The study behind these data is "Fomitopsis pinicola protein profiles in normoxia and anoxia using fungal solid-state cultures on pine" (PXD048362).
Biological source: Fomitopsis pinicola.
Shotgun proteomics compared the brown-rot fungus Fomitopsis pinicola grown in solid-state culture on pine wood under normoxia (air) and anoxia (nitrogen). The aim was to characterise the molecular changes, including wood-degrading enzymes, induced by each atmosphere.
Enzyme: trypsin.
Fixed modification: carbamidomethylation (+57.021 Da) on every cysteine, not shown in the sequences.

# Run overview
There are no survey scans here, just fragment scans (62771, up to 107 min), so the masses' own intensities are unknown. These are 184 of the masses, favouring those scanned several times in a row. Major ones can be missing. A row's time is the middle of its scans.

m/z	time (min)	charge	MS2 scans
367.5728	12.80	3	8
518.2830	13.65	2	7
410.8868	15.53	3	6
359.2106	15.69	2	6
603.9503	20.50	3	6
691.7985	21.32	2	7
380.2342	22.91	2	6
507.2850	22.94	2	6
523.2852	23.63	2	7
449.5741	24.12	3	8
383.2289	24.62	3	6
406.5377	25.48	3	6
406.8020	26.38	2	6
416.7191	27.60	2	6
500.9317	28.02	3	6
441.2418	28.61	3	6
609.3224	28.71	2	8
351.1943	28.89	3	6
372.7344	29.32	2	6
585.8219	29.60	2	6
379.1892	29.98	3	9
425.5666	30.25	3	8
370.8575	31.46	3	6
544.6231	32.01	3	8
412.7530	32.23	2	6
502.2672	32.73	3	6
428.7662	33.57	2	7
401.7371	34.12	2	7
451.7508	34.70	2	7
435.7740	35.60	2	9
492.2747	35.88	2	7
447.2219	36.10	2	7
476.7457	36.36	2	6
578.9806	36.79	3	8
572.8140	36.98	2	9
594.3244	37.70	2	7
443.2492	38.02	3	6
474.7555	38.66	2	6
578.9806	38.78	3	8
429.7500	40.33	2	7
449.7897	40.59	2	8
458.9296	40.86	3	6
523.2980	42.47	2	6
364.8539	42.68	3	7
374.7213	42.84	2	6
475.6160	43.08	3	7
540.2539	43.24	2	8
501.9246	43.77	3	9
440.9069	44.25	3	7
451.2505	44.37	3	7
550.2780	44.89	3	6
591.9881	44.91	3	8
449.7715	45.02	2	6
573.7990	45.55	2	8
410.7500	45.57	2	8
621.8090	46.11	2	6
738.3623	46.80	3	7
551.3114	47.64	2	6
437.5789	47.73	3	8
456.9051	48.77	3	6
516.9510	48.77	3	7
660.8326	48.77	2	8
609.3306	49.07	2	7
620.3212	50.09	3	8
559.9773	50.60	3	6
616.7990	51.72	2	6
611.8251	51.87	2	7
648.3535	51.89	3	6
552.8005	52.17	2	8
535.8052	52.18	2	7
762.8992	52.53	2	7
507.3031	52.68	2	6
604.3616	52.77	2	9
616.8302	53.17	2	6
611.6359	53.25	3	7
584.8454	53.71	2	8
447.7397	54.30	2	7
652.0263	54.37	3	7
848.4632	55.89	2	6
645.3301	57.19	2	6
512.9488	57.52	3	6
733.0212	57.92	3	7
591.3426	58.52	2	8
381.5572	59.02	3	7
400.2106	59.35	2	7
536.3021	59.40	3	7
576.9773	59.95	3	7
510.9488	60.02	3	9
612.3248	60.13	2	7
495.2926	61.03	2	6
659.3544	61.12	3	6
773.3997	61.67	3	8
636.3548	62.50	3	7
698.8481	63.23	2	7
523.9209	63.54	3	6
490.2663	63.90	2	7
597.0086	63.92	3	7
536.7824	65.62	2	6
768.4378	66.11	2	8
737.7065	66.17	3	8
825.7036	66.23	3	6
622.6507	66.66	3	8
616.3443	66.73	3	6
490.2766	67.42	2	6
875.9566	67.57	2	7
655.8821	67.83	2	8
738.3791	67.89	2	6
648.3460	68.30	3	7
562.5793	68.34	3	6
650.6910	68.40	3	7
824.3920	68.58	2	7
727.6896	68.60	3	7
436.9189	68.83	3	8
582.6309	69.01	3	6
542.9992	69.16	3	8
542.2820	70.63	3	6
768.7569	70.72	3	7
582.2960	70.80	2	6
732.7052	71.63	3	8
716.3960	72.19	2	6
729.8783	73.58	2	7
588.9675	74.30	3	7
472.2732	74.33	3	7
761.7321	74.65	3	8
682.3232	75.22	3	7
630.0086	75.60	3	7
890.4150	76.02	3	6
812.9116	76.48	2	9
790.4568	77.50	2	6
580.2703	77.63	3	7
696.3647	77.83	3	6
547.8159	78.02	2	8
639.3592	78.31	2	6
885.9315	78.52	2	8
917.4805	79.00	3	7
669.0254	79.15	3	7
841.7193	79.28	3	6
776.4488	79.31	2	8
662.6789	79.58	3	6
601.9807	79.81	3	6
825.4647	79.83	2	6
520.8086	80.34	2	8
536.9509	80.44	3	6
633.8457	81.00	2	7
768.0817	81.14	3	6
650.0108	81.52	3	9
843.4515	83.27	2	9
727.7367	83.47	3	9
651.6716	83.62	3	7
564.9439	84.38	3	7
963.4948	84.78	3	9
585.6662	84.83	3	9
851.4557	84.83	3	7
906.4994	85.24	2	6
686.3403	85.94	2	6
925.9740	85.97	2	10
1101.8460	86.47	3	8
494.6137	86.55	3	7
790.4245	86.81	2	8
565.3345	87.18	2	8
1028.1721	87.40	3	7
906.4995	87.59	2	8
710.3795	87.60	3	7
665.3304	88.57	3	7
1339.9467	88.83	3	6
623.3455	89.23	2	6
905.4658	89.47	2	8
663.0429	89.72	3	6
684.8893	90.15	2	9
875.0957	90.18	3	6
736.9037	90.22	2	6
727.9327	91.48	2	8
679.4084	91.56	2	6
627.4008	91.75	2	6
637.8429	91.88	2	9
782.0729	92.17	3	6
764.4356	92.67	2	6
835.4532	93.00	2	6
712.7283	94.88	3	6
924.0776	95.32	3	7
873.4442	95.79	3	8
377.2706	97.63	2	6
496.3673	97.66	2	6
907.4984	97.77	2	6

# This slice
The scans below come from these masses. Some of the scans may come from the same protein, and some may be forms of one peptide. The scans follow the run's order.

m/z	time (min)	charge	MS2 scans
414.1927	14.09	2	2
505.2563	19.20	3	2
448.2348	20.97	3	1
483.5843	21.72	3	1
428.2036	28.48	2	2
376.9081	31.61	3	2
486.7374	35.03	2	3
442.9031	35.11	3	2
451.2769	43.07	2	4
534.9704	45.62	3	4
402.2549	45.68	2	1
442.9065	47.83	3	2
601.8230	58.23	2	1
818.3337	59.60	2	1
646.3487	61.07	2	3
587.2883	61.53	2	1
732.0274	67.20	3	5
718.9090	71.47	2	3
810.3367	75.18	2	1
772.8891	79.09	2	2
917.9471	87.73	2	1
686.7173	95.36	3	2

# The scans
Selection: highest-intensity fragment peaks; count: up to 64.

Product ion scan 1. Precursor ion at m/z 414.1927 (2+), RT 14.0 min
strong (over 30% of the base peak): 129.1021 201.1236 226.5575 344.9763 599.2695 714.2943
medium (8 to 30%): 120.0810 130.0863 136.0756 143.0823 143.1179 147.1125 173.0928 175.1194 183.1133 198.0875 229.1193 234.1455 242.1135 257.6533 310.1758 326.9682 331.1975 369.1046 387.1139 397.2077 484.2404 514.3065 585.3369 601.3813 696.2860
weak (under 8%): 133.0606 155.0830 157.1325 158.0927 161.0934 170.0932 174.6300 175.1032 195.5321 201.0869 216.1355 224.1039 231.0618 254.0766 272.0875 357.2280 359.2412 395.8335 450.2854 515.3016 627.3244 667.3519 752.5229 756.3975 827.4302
Marked peaks: y6 (714.29), y1-H2O (129.10), a2 (201.12), y5 (599.27), y1 (147.11), y4 (484.24), imm. Y (136.08), y2 (310.18), y1-NH3 (130.09), b2 (229.12), y3 (397.21), y6-H2O (696.29)
Peptide: LDDSSYK (confidence 0.99)
Source protein: Oligosaccharyl transferase subunit OST3/OST6 family (FOMPIDRAFT_1154953, S8EPV9, Fomitopsis schrenkii)

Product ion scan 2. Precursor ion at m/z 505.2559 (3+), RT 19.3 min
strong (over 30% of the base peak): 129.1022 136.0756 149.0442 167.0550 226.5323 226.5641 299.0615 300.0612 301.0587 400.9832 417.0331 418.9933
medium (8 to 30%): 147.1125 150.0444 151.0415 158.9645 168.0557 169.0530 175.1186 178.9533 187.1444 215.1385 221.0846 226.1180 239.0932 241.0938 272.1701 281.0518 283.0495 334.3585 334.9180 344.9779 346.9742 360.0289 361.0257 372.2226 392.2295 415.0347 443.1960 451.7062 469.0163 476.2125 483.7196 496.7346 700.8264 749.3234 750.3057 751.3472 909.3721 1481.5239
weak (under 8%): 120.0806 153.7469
Marked peaks: y1-H2O (129.10), imm. Y (136.08), y3 (372.22), a2 (187.14), y1 (147.11), y12 2+ (700.83), b2 (215.14)
Peptide: LTGAYKEDTYPQK (confidence 0.75) or anything else (confidence 0.25)
Source protein: Aspartate aminotransferase (FOMPIDRAFT_1021172, S8EM07, Fomitopsis schrenkii), if the peptide is right

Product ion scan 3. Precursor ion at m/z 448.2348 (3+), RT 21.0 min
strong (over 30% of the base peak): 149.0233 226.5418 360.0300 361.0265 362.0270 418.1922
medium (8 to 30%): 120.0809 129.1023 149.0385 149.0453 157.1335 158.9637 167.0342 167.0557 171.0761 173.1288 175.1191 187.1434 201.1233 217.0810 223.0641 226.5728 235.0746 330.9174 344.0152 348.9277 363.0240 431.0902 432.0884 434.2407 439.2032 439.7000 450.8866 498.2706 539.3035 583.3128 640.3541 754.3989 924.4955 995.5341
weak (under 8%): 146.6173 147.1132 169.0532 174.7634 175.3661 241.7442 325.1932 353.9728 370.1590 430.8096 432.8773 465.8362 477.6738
Marked peaks: y1 (175.12), y9 2+ (498.27), y6 (754.40), y9 (995.53), b2 (201.12), y8 (924.50), y5 (640.35), y4 (539.30), a2 (173.13), y7 2+ (434.24)
Peptide: ISM(ox)AGLNTHNIR (confidence 0.90)
Source protein: Aspartate aminotransferase (FOMPIDRAFT_1021172, S8EM07, Fomitopsis schrenkii)

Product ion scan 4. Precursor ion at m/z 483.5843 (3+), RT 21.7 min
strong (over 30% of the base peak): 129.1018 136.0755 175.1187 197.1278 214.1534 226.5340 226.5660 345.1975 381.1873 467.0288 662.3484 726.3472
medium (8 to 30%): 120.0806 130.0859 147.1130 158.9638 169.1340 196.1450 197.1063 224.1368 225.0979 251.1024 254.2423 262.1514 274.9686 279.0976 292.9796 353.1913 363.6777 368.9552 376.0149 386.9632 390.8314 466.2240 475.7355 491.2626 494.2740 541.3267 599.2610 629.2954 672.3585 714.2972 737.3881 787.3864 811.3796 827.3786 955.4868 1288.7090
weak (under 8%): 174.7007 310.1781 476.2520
Against scan 1, this peptide measures about 621.36 Da heavier. Shared peaks include scan 1's y1, y2, y5 and y6.
Marked peaks: imm. Y (136.08), y1-H2O (129.10), b4 (381.19), y6 (714.30), y7 (827.38), b2 (225.10), y1 (147.11), y1-NH3 (130.09), y5 (599.26), b5 (494.27), a4 (353.19), y4-H2O (466.22), y8 (955.49), a2 (197.11), y2 (310.18)
Peptide: HSGVIKLDDSSYK (confidence 0.99)
Source protein: Oligosaccharyl transferase subunit OST3/OST6 family (FOMPIDRAFT_1154953, S8EPV9, Fomitopsis schrenkii)

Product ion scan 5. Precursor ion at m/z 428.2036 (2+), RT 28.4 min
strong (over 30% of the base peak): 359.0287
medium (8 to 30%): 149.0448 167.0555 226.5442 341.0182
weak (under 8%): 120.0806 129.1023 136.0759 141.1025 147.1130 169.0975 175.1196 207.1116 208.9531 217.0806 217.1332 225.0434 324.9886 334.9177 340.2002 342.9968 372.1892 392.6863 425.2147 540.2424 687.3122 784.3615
Marked peaks: y5 (687.31), imm. F (120.08), y4 (540.24), y6 2+ (392.69), y3 (425.21), a2 (141.10), y1 (175.12), b2 (169.10), imm. Y (136.08), y6 (784.36)
Peptide: APFDYSR (confidence 0.99)
Source protein: Oligosaccharyl transferase subunit OST3/OST6 family (FOMPIDRAFT_1154953, S8EPV9, Fomitopsis schrenkii)

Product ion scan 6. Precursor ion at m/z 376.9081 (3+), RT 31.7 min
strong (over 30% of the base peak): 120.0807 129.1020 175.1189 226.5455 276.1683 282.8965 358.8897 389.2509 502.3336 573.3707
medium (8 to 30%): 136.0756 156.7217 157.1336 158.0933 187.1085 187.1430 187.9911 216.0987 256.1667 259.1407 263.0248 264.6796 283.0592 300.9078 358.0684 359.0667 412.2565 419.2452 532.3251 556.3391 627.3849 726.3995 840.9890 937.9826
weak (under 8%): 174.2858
Marked peaks: y3 (389.25), y4 (502.33), y1 (175.12), y5 (573.37), y2 (276.17), y2-NH3 (259.14), int(SQ) (216.10), b6 (627.38), b5 (556.34), y1-NH3 (158.09)
Peptide: VKSQLAILTR (confidence 0.98)
Source protein: Aspartate aminotransferase (FOMPIDRAFT_1021172, S8EM07, Fomitopsis schrenkii)

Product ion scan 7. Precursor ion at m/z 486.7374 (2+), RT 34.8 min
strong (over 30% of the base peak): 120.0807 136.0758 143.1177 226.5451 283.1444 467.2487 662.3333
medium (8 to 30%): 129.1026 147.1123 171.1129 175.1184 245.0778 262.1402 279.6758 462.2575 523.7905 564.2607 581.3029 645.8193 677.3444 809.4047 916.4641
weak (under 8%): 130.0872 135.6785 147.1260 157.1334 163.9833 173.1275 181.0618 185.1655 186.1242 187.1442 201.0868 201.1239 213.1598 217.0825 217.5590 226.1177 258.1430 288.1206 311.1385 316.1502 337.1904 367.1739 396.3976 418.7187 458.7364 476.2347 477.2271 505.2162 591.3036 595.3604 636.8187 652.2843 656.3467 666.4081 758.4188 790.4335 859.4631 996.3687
Marked peaks: imm. Y (136.08), imm. F (120.08), a2 (283.14), y6 (662.33), y1-H2O (129.10), y2 (262.14), y7 (809.40), y1 (147.11), y4 (462.26), y5 (591.30), int(SL) (201.12), b2 (311.14), int(AES) (288.12), y1-NH3 (130.09), int(SL-CO) (173.13), int(AE) (201.09), int(SLD) (316.15), int(ES) (217.08)
Peptide: YFAESLDK (confidence 0.99)
Source protein: Aspartate aminotransferase (FOMPIDRAFT_1021172, S8EM07, Fomitopsis schrenkii)

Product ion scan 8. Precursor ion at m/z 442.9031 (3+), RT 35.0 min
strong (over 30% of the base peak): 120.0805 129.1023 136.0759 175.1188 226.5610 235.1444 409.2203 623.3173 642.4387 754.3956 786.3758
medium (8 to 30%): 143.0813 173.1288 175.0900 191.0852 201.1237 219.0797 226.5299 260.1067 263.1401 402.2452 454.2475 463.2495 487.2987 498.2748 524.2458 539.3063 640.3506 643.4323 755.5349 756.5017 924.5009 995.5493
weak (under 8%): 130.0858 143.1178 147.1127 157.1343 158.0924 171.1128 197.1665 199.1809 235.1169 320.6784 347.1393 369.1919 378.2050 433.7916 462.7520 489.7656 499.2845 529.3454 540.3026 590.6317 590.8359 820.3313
Against scan 3, this peptide measures about 16.00 Da lighter. Recurring here: scan 3's b2, y1, y4, y5, y6, y8, y9 and y9 2+.
Marked peaks: y5-NH3 (623.32), y1 (175.12), y6 (754.40), a2 (173.13), y8 (924.50), y4 (539.31), y9 (995.55), y9 2+ (498.27), y5 (640.35), b2 (201.12), y3 (402.25), y8-NH3 2+ (454.25), int(MAG) (260.11), y8 2+ (462.75), y1-NH3 (158.09), y5 2+ (320.68), y6-NH3 2+ (369.19), y9-NH3 2+ (489.77), int(SMAG) (347.14)
Peptide: ISMAGLNTHNIR (confidence 0.99)
Source protein: Aspartate aminotransferase (FOMPIDRAFT_1021172, S8EM07, Fomitopsis schrenkii)

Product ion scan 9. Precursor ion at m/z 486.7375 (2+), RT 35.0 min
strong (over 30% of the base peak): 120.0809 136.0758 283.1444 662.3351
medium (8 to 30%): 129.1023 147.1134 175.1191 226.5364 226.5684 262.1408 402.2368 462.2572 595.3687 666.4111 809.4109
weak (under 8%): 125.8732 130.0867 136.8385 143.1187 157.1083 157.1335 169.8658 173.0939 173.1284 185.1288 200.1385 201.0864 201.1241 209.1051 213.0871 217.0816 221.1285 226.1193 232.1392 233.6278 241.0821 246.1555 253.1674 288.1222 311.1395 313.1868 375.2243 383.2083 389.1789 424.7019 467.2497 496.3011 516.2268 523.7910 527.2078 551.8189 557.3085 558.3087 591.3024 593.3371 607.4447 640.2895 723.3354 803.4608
The same precursor as scan 7 and at about the same time. Shared peaks include scan 7's b2, y1, y2, y4, y5, y6 and y7.
Marked peaks: imm. Y (136.08), a2 (283.14), imm. F (120.08), y6 (662.34), y7 (809.41), y1-H2O (129.10), y2 (262.14), y1 (147.11), y4 (462.26), b2 (311.14), y5 (591.30), int(ES) (217.08), int(SL) (201.12), int(AES) (288.12), y3 (375.22), y1-NH3 (130.09), int(AE) (201.09), int(SL-CO) (173.13), int(AE-CO) (173.09)
Peptide: YFAESLDK (confidence 0.99)
Source protein: Aspartate aminotransferase (FOMPIDRAFT_1021172, S8EM07, Fomitopsis schrenkii)
Likely interfering peptide: QETDAIHAVLAHR [z=3] - y1 (175.12), y4 (496.30), y5 (595.37), y6 (666.41), y7 (803.46)

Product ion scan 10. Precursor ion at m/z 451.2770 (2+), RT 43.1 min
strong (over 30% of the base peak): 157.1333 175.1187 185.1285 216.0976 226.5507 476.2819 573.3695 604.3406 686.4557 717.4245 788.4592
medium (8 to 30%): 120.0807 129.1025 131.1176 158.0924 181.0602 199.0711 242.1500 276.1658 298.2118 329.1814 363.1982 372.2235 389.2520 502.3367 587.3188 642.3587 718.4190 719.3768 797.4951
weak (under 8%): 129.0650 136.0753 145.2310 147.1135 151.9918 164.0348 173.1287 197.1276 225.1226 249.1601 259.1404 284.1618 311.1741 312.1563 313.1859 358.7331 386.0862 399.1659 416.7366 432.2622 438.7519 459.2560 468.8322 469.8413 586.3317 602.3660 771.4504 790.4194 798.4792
Relative to scan 6, this peptide measures about 227.16 Da lighter. Recurring here: that scan's y1, y2, y3, y4 and y5. Shifted by that mass: that scan's b5 to 329.18 (b3 here).
Marked peaks: y6 (686.46), b2 (216.10), y5 (573.37), y1 (175.12), y4 (502.34), y3 (389.25), int(LAI) (298.21), y2 (276.17), b3 (329.18), b2-NH3 (199.07), y1-NH3 (158.09), y3-NH3 (372.22), int(QLA) (313.19), y2-NH3 (259.14), b3-H2O (311.17), b3-NH3 (312.16)
Peptide: SQLAILTR (confidence 0.99)
Source protein: Aspartate aminotransferase (FOMPIDRAFT_1021172, S8EM07, Fomitopsis schrenkii)

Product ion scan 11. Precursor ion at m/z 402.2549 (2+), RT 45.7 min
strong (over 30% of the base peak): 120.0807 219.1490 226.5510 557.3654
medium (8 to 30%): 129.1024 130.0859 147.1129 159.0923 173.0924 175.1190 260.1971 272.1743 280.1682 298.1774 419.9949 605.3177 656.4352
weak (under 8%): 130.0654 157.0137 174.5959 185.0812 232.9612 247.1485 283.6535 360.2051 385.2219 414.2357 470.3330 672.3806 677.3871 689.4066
Marked peaks: imm. F (120.08), a2 (219.15), y5 (557.37), y1-H2O (129.10), y2 (260.20), y1 (147.11), int(SPI) (298.18), y6 (656.44), y1-NH3 (130.09), int(SPI-H2O) (280.17), y4 (470.33)
Peptide: FVSPILK (confidence 0.95)
Source protein: Oligosaccharyl transferase subunit OST3/OST6 family (FOMPIDRAFT_1154953, S8EPV9, Fomitopsis schrenkii)

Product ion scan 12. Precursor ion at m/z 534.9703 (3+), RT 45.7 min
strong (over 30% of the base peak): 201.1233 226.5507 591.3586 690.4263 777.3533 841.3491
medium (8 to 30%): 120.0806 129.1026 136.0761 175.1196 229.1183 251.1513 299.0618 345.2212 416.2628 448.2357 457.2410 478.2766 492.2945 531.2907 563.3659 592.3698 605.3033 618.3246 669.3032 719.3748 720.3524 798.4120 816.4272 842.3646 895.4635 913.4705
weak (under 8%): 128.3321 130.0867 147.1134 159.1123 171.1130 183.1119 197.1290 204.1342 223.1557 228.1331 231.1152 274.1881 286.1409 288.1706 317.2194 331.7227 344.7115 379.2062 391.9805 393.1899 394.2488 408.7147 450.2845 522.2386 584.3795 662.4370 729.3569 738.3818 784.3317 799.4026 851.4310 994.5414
Marked peaks: b7 (690.43), b6 (591.36), y6 (618.32), y8 (816.43), b5 (478.28), y1 (175.12), y9 2+ (457.24), y4 (416.26), y7 (719.37), y8-H2O (798.41), a2 (129.10), a6 (563.37), y9-H2O (895.46), y3 (345.22), y9-H2O 2+ (448.24), y9 (913.47), y5 (531.29), y8-NH3 (799.40), y8 2+ (408.71), a5 (450.28), a7 (662.44), b3 (228.13), b8 2+ (394.25), y10-H2O (994.54), y2 (274.19)
Peptide: VGALHIVPPTSDAAVR (confidence 0.99)
Source protein: Aspartate aminotransferase (FOMPIDRAFT_1021172, S8EM07, Fomitopsis schrenkii)
Likely interfering peptide: DLGDFEAM(ox)R [z=2] - b2 (229.12), b3 (286.14), y3 (393.19), y4 (522.24), y5 (669.30), y6 (784.33), y7 (841.35)

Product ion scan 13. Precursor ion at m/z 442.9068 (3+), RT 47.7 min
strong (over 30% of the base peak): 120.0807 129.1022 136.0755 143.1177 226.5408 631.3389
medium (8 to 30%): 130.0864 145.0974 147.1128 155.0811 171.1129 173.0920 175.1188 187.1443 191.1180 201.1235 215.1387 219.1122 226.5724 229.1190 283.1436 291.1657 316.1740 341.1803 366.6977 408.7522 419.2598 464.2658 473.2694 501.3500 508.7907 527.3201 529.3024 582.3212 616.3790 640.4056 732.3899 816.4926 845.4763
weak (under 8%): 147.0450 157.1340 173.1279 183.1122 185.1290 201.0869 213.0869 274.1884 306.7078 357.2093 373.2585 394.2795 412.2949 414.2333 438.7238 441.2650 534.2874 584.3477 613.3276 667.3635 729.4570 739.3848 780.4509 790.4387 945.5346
Relative to scan 9, this peptide measures about 354.24 Da heavier. Moved by the same mass: that scan's y1 to 501.35 (y4 here), y2 to 616.38 (y5 here), y3 to 729.46 (y6 here), y4 to 816.49 (y7 here), y5 to 945.53 (y8 here).
Marked peaks: imm. F (120.08), imm. Y (136.08), y7 (816.49), a2 (283.14), y5 (616.38), y9 2+ (508.79), y1 (175.12), y4 (501.35), y7 2+ (408.75), y8 2+ (473.27), y10 2+ (582.32), y8-H2O 2+ (464.27), y3 (373.26), y8 (945.53), y6 (729.46), y2 (274.19)
Peptide: YFAESLDKVVR (confidence 0.99)
Source protein: Aspartate aminotransferase (FOMPIDRAFT_1021172, S8EM07, Fomitopsis schrenkii)

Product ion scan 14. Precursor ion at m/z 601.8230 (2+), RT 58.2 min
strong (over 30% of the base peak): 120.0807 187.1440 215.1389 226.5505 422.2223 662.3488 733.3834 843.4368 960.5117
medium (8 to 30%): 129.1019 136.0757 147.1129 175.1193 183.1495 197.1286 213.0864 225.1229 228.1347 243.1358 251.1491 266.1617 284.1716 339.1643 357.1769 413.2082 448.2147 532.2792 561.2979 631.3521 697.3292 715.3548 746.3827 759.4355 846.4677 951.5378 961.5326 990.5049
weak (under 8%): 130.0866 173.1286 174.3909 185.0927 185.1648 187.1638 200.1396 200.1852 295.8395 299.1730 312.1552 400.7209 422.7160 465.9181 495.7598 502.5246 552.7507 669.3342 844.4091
Marked peaks: a2 (215.14), y7 (733.38), y6 (662.35), y9 (960.51), b3-H2O (339.16), y8 (846.47), y1 (175.12), y4 (448.21), b2-H2O (225.12), b3 (357.18), y5 (561.30), b2 (243.14), int(NLA) (299.17)
Peptide: ELNLATLSGER (confidence 0.99)
Source protein: Uncharacterized protein (FOMPIDRAFT_1022985, S8EC81, Fomitopsis schrenkii)

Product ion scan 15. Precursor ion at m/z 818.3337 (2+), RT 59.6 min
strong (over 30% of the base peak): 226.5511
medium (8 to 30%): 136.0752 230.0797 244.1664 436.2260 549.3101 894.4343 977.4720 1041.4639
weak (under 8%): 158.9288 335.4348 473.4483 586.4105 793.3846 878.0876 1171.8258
Marked peaks: y8 (894.43), y9-CH4SO (977.47), imm. Y (136.08), y9 (1041.46), y4 (436.23), y5 (549.31), y7 (793.38)
Peptide: DSNDYM(ox)TDELGFGR (confidence 0.90)
Source protein: Uncharacterized protein (FOMPIDRAFT_1022985, S8EC81, Fomitopsis schrenkii)

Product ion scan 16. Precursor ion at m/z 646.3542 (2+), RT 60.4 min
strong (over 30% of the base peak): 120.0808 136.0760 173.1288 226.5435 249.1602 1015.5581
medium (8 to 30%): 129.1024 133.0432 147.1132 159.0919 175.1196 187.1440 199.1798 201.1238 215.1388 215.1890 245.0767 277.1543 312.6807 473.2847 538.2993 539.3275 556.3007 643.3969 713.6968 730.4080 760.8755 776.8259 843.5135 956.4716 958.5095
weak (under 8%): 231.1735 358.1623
Marked peaks: y10 (1015.56), imm. Y (136.08), a2 (249.16), y1 (175.12), y7 (730.41), y6 (643.40), b2 (277.15), y8 (843.51), y11-NH3 2+ (556.30)
Peptide: YLGDLSGGQIIR (confidence 0.90)
Source protein: Heme oxygenase (FOMPIDRAFT_1025359, S8DVC2, Fomitopsis schrenkii)

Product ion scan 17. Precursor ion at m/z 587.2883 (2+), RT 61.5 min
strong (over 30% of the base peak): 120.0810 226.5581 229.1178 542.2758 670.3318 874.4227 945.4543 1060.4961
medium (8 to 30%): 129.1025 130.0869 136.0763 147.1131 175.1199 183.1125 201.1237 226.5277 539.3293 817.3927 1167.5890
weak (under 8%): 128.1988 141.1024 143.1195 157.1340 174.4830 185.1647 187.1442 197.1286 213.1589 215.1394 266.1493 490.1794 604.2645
Marked peaks: imm. F (120.08), b2 (229.12), y7 (874.42), y8 (945.45), y5 (670.33), y4 (542.28), y9 (1060.50), a2 (201.12), y1 (175.12), imm. Y (136.08), y6 (817.39)
Peptide: LDAGFQGFYR (confidence 0.99)
Source protein: Uncharacterized protein (FOMPIDRAFT_1022985, S8EC81, Fomitopsis schrenkii)

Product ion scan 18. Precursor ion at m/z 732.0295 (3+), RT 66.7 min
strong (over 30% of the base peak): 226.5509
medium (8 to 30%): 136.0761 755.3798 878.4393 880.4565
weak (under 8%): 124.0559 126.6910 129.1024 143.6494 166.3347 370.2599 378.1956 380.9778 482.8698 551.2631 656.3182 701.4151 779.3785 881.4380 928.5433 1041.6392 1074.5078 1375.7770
Marked peaks: no ion series assigned
Peptide: not identified

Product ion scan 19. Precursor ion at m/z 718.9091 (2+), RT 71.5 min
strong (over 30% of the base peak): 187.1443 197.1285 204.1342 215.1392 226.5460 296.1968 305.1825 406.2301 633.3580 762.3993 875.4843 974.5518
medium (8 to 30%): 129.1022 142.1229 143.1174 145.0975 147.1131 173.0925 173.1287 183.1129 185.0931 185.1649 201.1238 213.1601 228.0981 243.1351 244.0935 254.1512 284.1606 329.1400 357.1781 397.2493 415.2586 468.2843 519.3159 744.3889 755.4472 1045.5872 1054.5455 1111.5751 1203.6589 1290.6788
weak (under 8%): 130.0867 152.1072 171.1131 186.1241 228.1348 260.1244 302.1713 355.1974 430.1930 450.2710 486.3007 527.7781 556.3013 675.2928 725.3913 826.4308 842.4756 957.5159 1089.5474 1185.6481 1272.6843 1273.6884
Marked peaks: a2 (185.16), b2 (213.16), y7 (755.45), y11 (1111.58), y10 (1054.55), y8 (842.48), y10 2+ (527.78), y9 (957.52), y11 2+ (556.30)
Peptide: LVLGPDSPALLEGR (confidence 0.90)
Source protein: Aspartate aminotransferase (FOMPIDRAFT_1021172, S8EM07, Fomitopsis schrenkii)
Likely interfering peptide: LTVTASSTTSGTAVIENLTTGK [z=3] - y1 (147.11), y2 (204.13), b2 (215.14), y3 (305.18), y4 (406.23), b4 (415.26), y5 (519.32), y6 (633.36), y7 (762.40), y8 (875.48), y9 (974.55), y10 (1045.59), y12 (1203.66)

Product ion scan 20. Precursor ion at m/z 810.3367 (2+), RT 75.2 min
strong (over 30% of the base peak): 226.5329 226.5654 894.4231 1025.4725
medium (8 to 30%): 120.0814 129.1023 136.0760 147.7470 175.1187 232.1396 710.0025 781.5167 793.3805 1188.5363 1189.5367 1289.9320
Against scan 15, the neutral mass is about 15.99 Da lighter. Shared peaks include that scan's y7 and y8. Shifted by that mass: that scan's y9 to 1025.47.
Marked peaks: y8 (894.42), y9 (1025.47), imm. Y (136.08), y7 (793.38), y10 iso1 (1189.54), y10 (1188.54), imm. F (120.08), y1 (175.12), y2 (232.14)
Peptide: DSNDYMTDELGFGR (confidence 0.90)
Source protein: Uncharacterized protein (FOMPIDRAFT_1022985, S8EC81, Fomitopsis schrenkii)

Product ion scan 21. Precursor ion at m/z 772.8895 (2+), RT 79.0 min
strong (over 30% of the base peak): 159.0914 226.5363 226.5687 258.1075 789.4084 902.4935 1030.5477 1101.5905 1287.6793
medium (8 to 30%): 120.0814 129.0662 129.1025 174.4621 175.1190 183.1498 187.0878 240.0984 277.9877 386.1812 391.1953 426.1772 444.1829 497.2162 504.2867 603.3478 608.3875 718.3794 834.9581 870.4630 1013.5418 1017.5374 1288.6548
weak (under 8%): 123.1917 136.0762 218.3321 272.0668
Marked peaks: y7 (789.41), imm. W (159.09), y9 (1030.55), y8 (902.49), y10 (1101.59), b2 (258.11), y11 (1287.68), b3-H2O (426.18), y1 (175.12), y5 (603.35), b2-H2O (240.10), int(QWA) (386.18), y3 (391.20), y6 (718.38), b4-H2O (497.22), y9-NH3 (1013.54), y4 (504.29), b3 (444.18)
Peptide: EQWAQIADVISER (confidence 0.99)
Source protein: Aspartate aminotransferase (FOMPIDRAFT_1021172, S8EM07, Fomitopsis schrenkii)

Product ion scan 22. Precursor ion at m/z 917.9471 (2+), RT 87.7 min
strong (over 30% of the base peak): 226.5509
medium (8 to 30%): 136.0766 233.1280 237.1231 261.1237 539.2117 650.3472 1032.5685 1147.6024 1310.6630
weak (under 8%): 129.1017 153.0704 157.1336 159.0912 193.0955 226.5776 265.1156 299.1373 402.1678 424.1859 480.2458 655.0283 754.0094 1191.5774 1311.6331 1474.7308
Marked peaks: y10 (1032.57), a2 (237.12), int(PYYD) (539.21), y12 (1310.66), y6 (650.35), y11 (1147.60), imm. Y (136.08), y4 (480.25), int(YPY) (424.19), b2 (265.12), y1-H2O (129.10)
Peptide: TYPYYDPATIGLAFDK (confidence 0.90)
Source protein: Aspartate aminotransferase (FOMPIDRAFT_1021172, S8EM07, Fomitopsis schrenkii)

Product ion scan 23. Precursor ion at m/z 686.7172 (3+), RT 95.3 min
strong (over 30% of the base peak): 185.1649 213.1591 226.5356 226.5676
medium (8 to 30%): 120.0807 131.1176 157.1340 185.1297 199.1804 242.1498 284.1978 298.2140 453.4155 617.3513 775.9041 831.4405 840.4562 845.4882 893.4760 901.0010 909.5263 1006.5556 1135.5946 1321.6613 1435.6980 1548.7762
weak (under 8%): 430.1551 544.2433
Marked peaks: a2 (185.16), b2 (213.16), b3 (284.20), int(IAL) (298.21), y7 (1006.56), y6 (893.48), y11 (1435.70), y8 (1135.59), y13 2+ (831.44), imm. F (120.08), y12 (1548.78), y10 (1321.66), y4 (617.35), int(NDAE) (430.16)
Peptide: VIALILNDAELFEQWKR (confidence 0.99)
Source protein: Aspartate aminotransferase (FOMPIDRAFT_1021172, S8EM07, Fomitopsis schrenkii)

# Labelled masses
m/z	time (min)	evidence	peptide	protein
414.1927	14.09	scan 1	LDDSSYK	Oligosaccharyl transferase subunit OST3/OST6 family (S8EPV9)
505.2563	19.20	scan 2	LTGAYKEDTYPQK (uncertain)	Aspartate aminotransferase (S8EM07), if the peptide is right
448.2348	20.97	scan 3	ISM(ox)AGLNTHNIR	Aspartate aminotransferase (S8EM07)
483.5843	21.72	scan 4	HSGVIKLDDSSYK	Oligosaccharyl transferase subunit OST3/OST6 family (S8EPV9)
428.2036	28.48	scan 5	APFDYSR	Oligosaccharyl transferase subunit OST3/OST6 family (S8EPV9)
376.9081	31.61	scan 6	VKSQLAILTR	Aspartate aminotransferase (S8EM07)
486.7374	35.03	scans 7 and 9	YFAESLDK	Aspartate aminotransferase (S8EM07)
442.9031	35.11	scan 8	ISMAGLNTHNIR	Aspartate aminotransferase (S8EM07)
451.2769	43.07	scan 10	SQLAILTR	Aspartate aminotransferase (S8EM07)
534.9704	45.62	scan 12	VGALHIVPPTSDAAVR	Aspartate aminotransferase (S8EM07)
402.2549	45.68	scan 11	FVSPILK	Oligosaccharyl transferase subunit OST3/OST6 family (S8EPV9)
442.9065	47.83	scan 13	YFAESLDKVVR	Aspartate aminotransferase (S8EM07)
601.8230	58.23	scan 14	ELNLATLSGER	Uncharacterized protein (S8EC81)
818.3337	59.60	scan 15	DSNDYM(ox)TDELGFGR	Uncharacterized protein (S8EC81)
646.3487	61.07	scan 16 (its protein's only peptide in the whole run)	YLGDLSGGQIIR	Heme oxygenase (S8DVC2) (rests on one peptide)
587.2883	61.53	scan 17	LDAGFQGFYR	Uncharacterized protein (S8EC81)
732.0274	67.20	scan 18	no label	-
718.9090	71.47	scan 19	LVLGPDSPALLEGR	Aspartate aminotransferase (S8EM07)
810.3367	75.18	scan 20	DSNDYMTDELGFGR	Uncharacterized protein (S8EC81)
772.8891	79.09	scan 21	EQWAQIADVISER	Aspartate aminotransferase (S8EM07)
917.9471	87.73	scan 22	TYPYYDPATIGLAFDK	Aspartate aminotransferase (S8EM07)
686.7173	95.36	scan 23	VIALILNDAELFEQWKR	Aspartate aminotransferase (S8EM07)

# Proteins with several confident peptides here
- Scans 1, 4, 5 and 11: 4 peptides of Oligosaccharyl transferase subunit OST3/OST6 family (FOMPIDRAFT_1154953, S8EPV9, Fomitopsis schrenkii). These scans cover residues 33-45, 171-177 and 194-200 of its 315 residues.
- Scans 3, 6, 7, 8, 9, 10, 12, 13, 19, 21, 22 and 23: 10 peptides of Aspartate aminotransferase (FOMPIDRAFT_1021172, S8EM07, Fomitopsis schrenkii). These scans cover residues 89-102, 158-173, 204-216, 268-293, 306-322 and 389-411 of its 414 residues. Scan 2 may belong here too.
- Scans 14, 15, 17 and 20: 3 peptides of Uncharacterized protein (FOMPIDRAFT_1022985, S8EC81, Fomitopsis schrenkii). These scans cover residues 36-49, 54-64 and 97-106 of its 262 residues.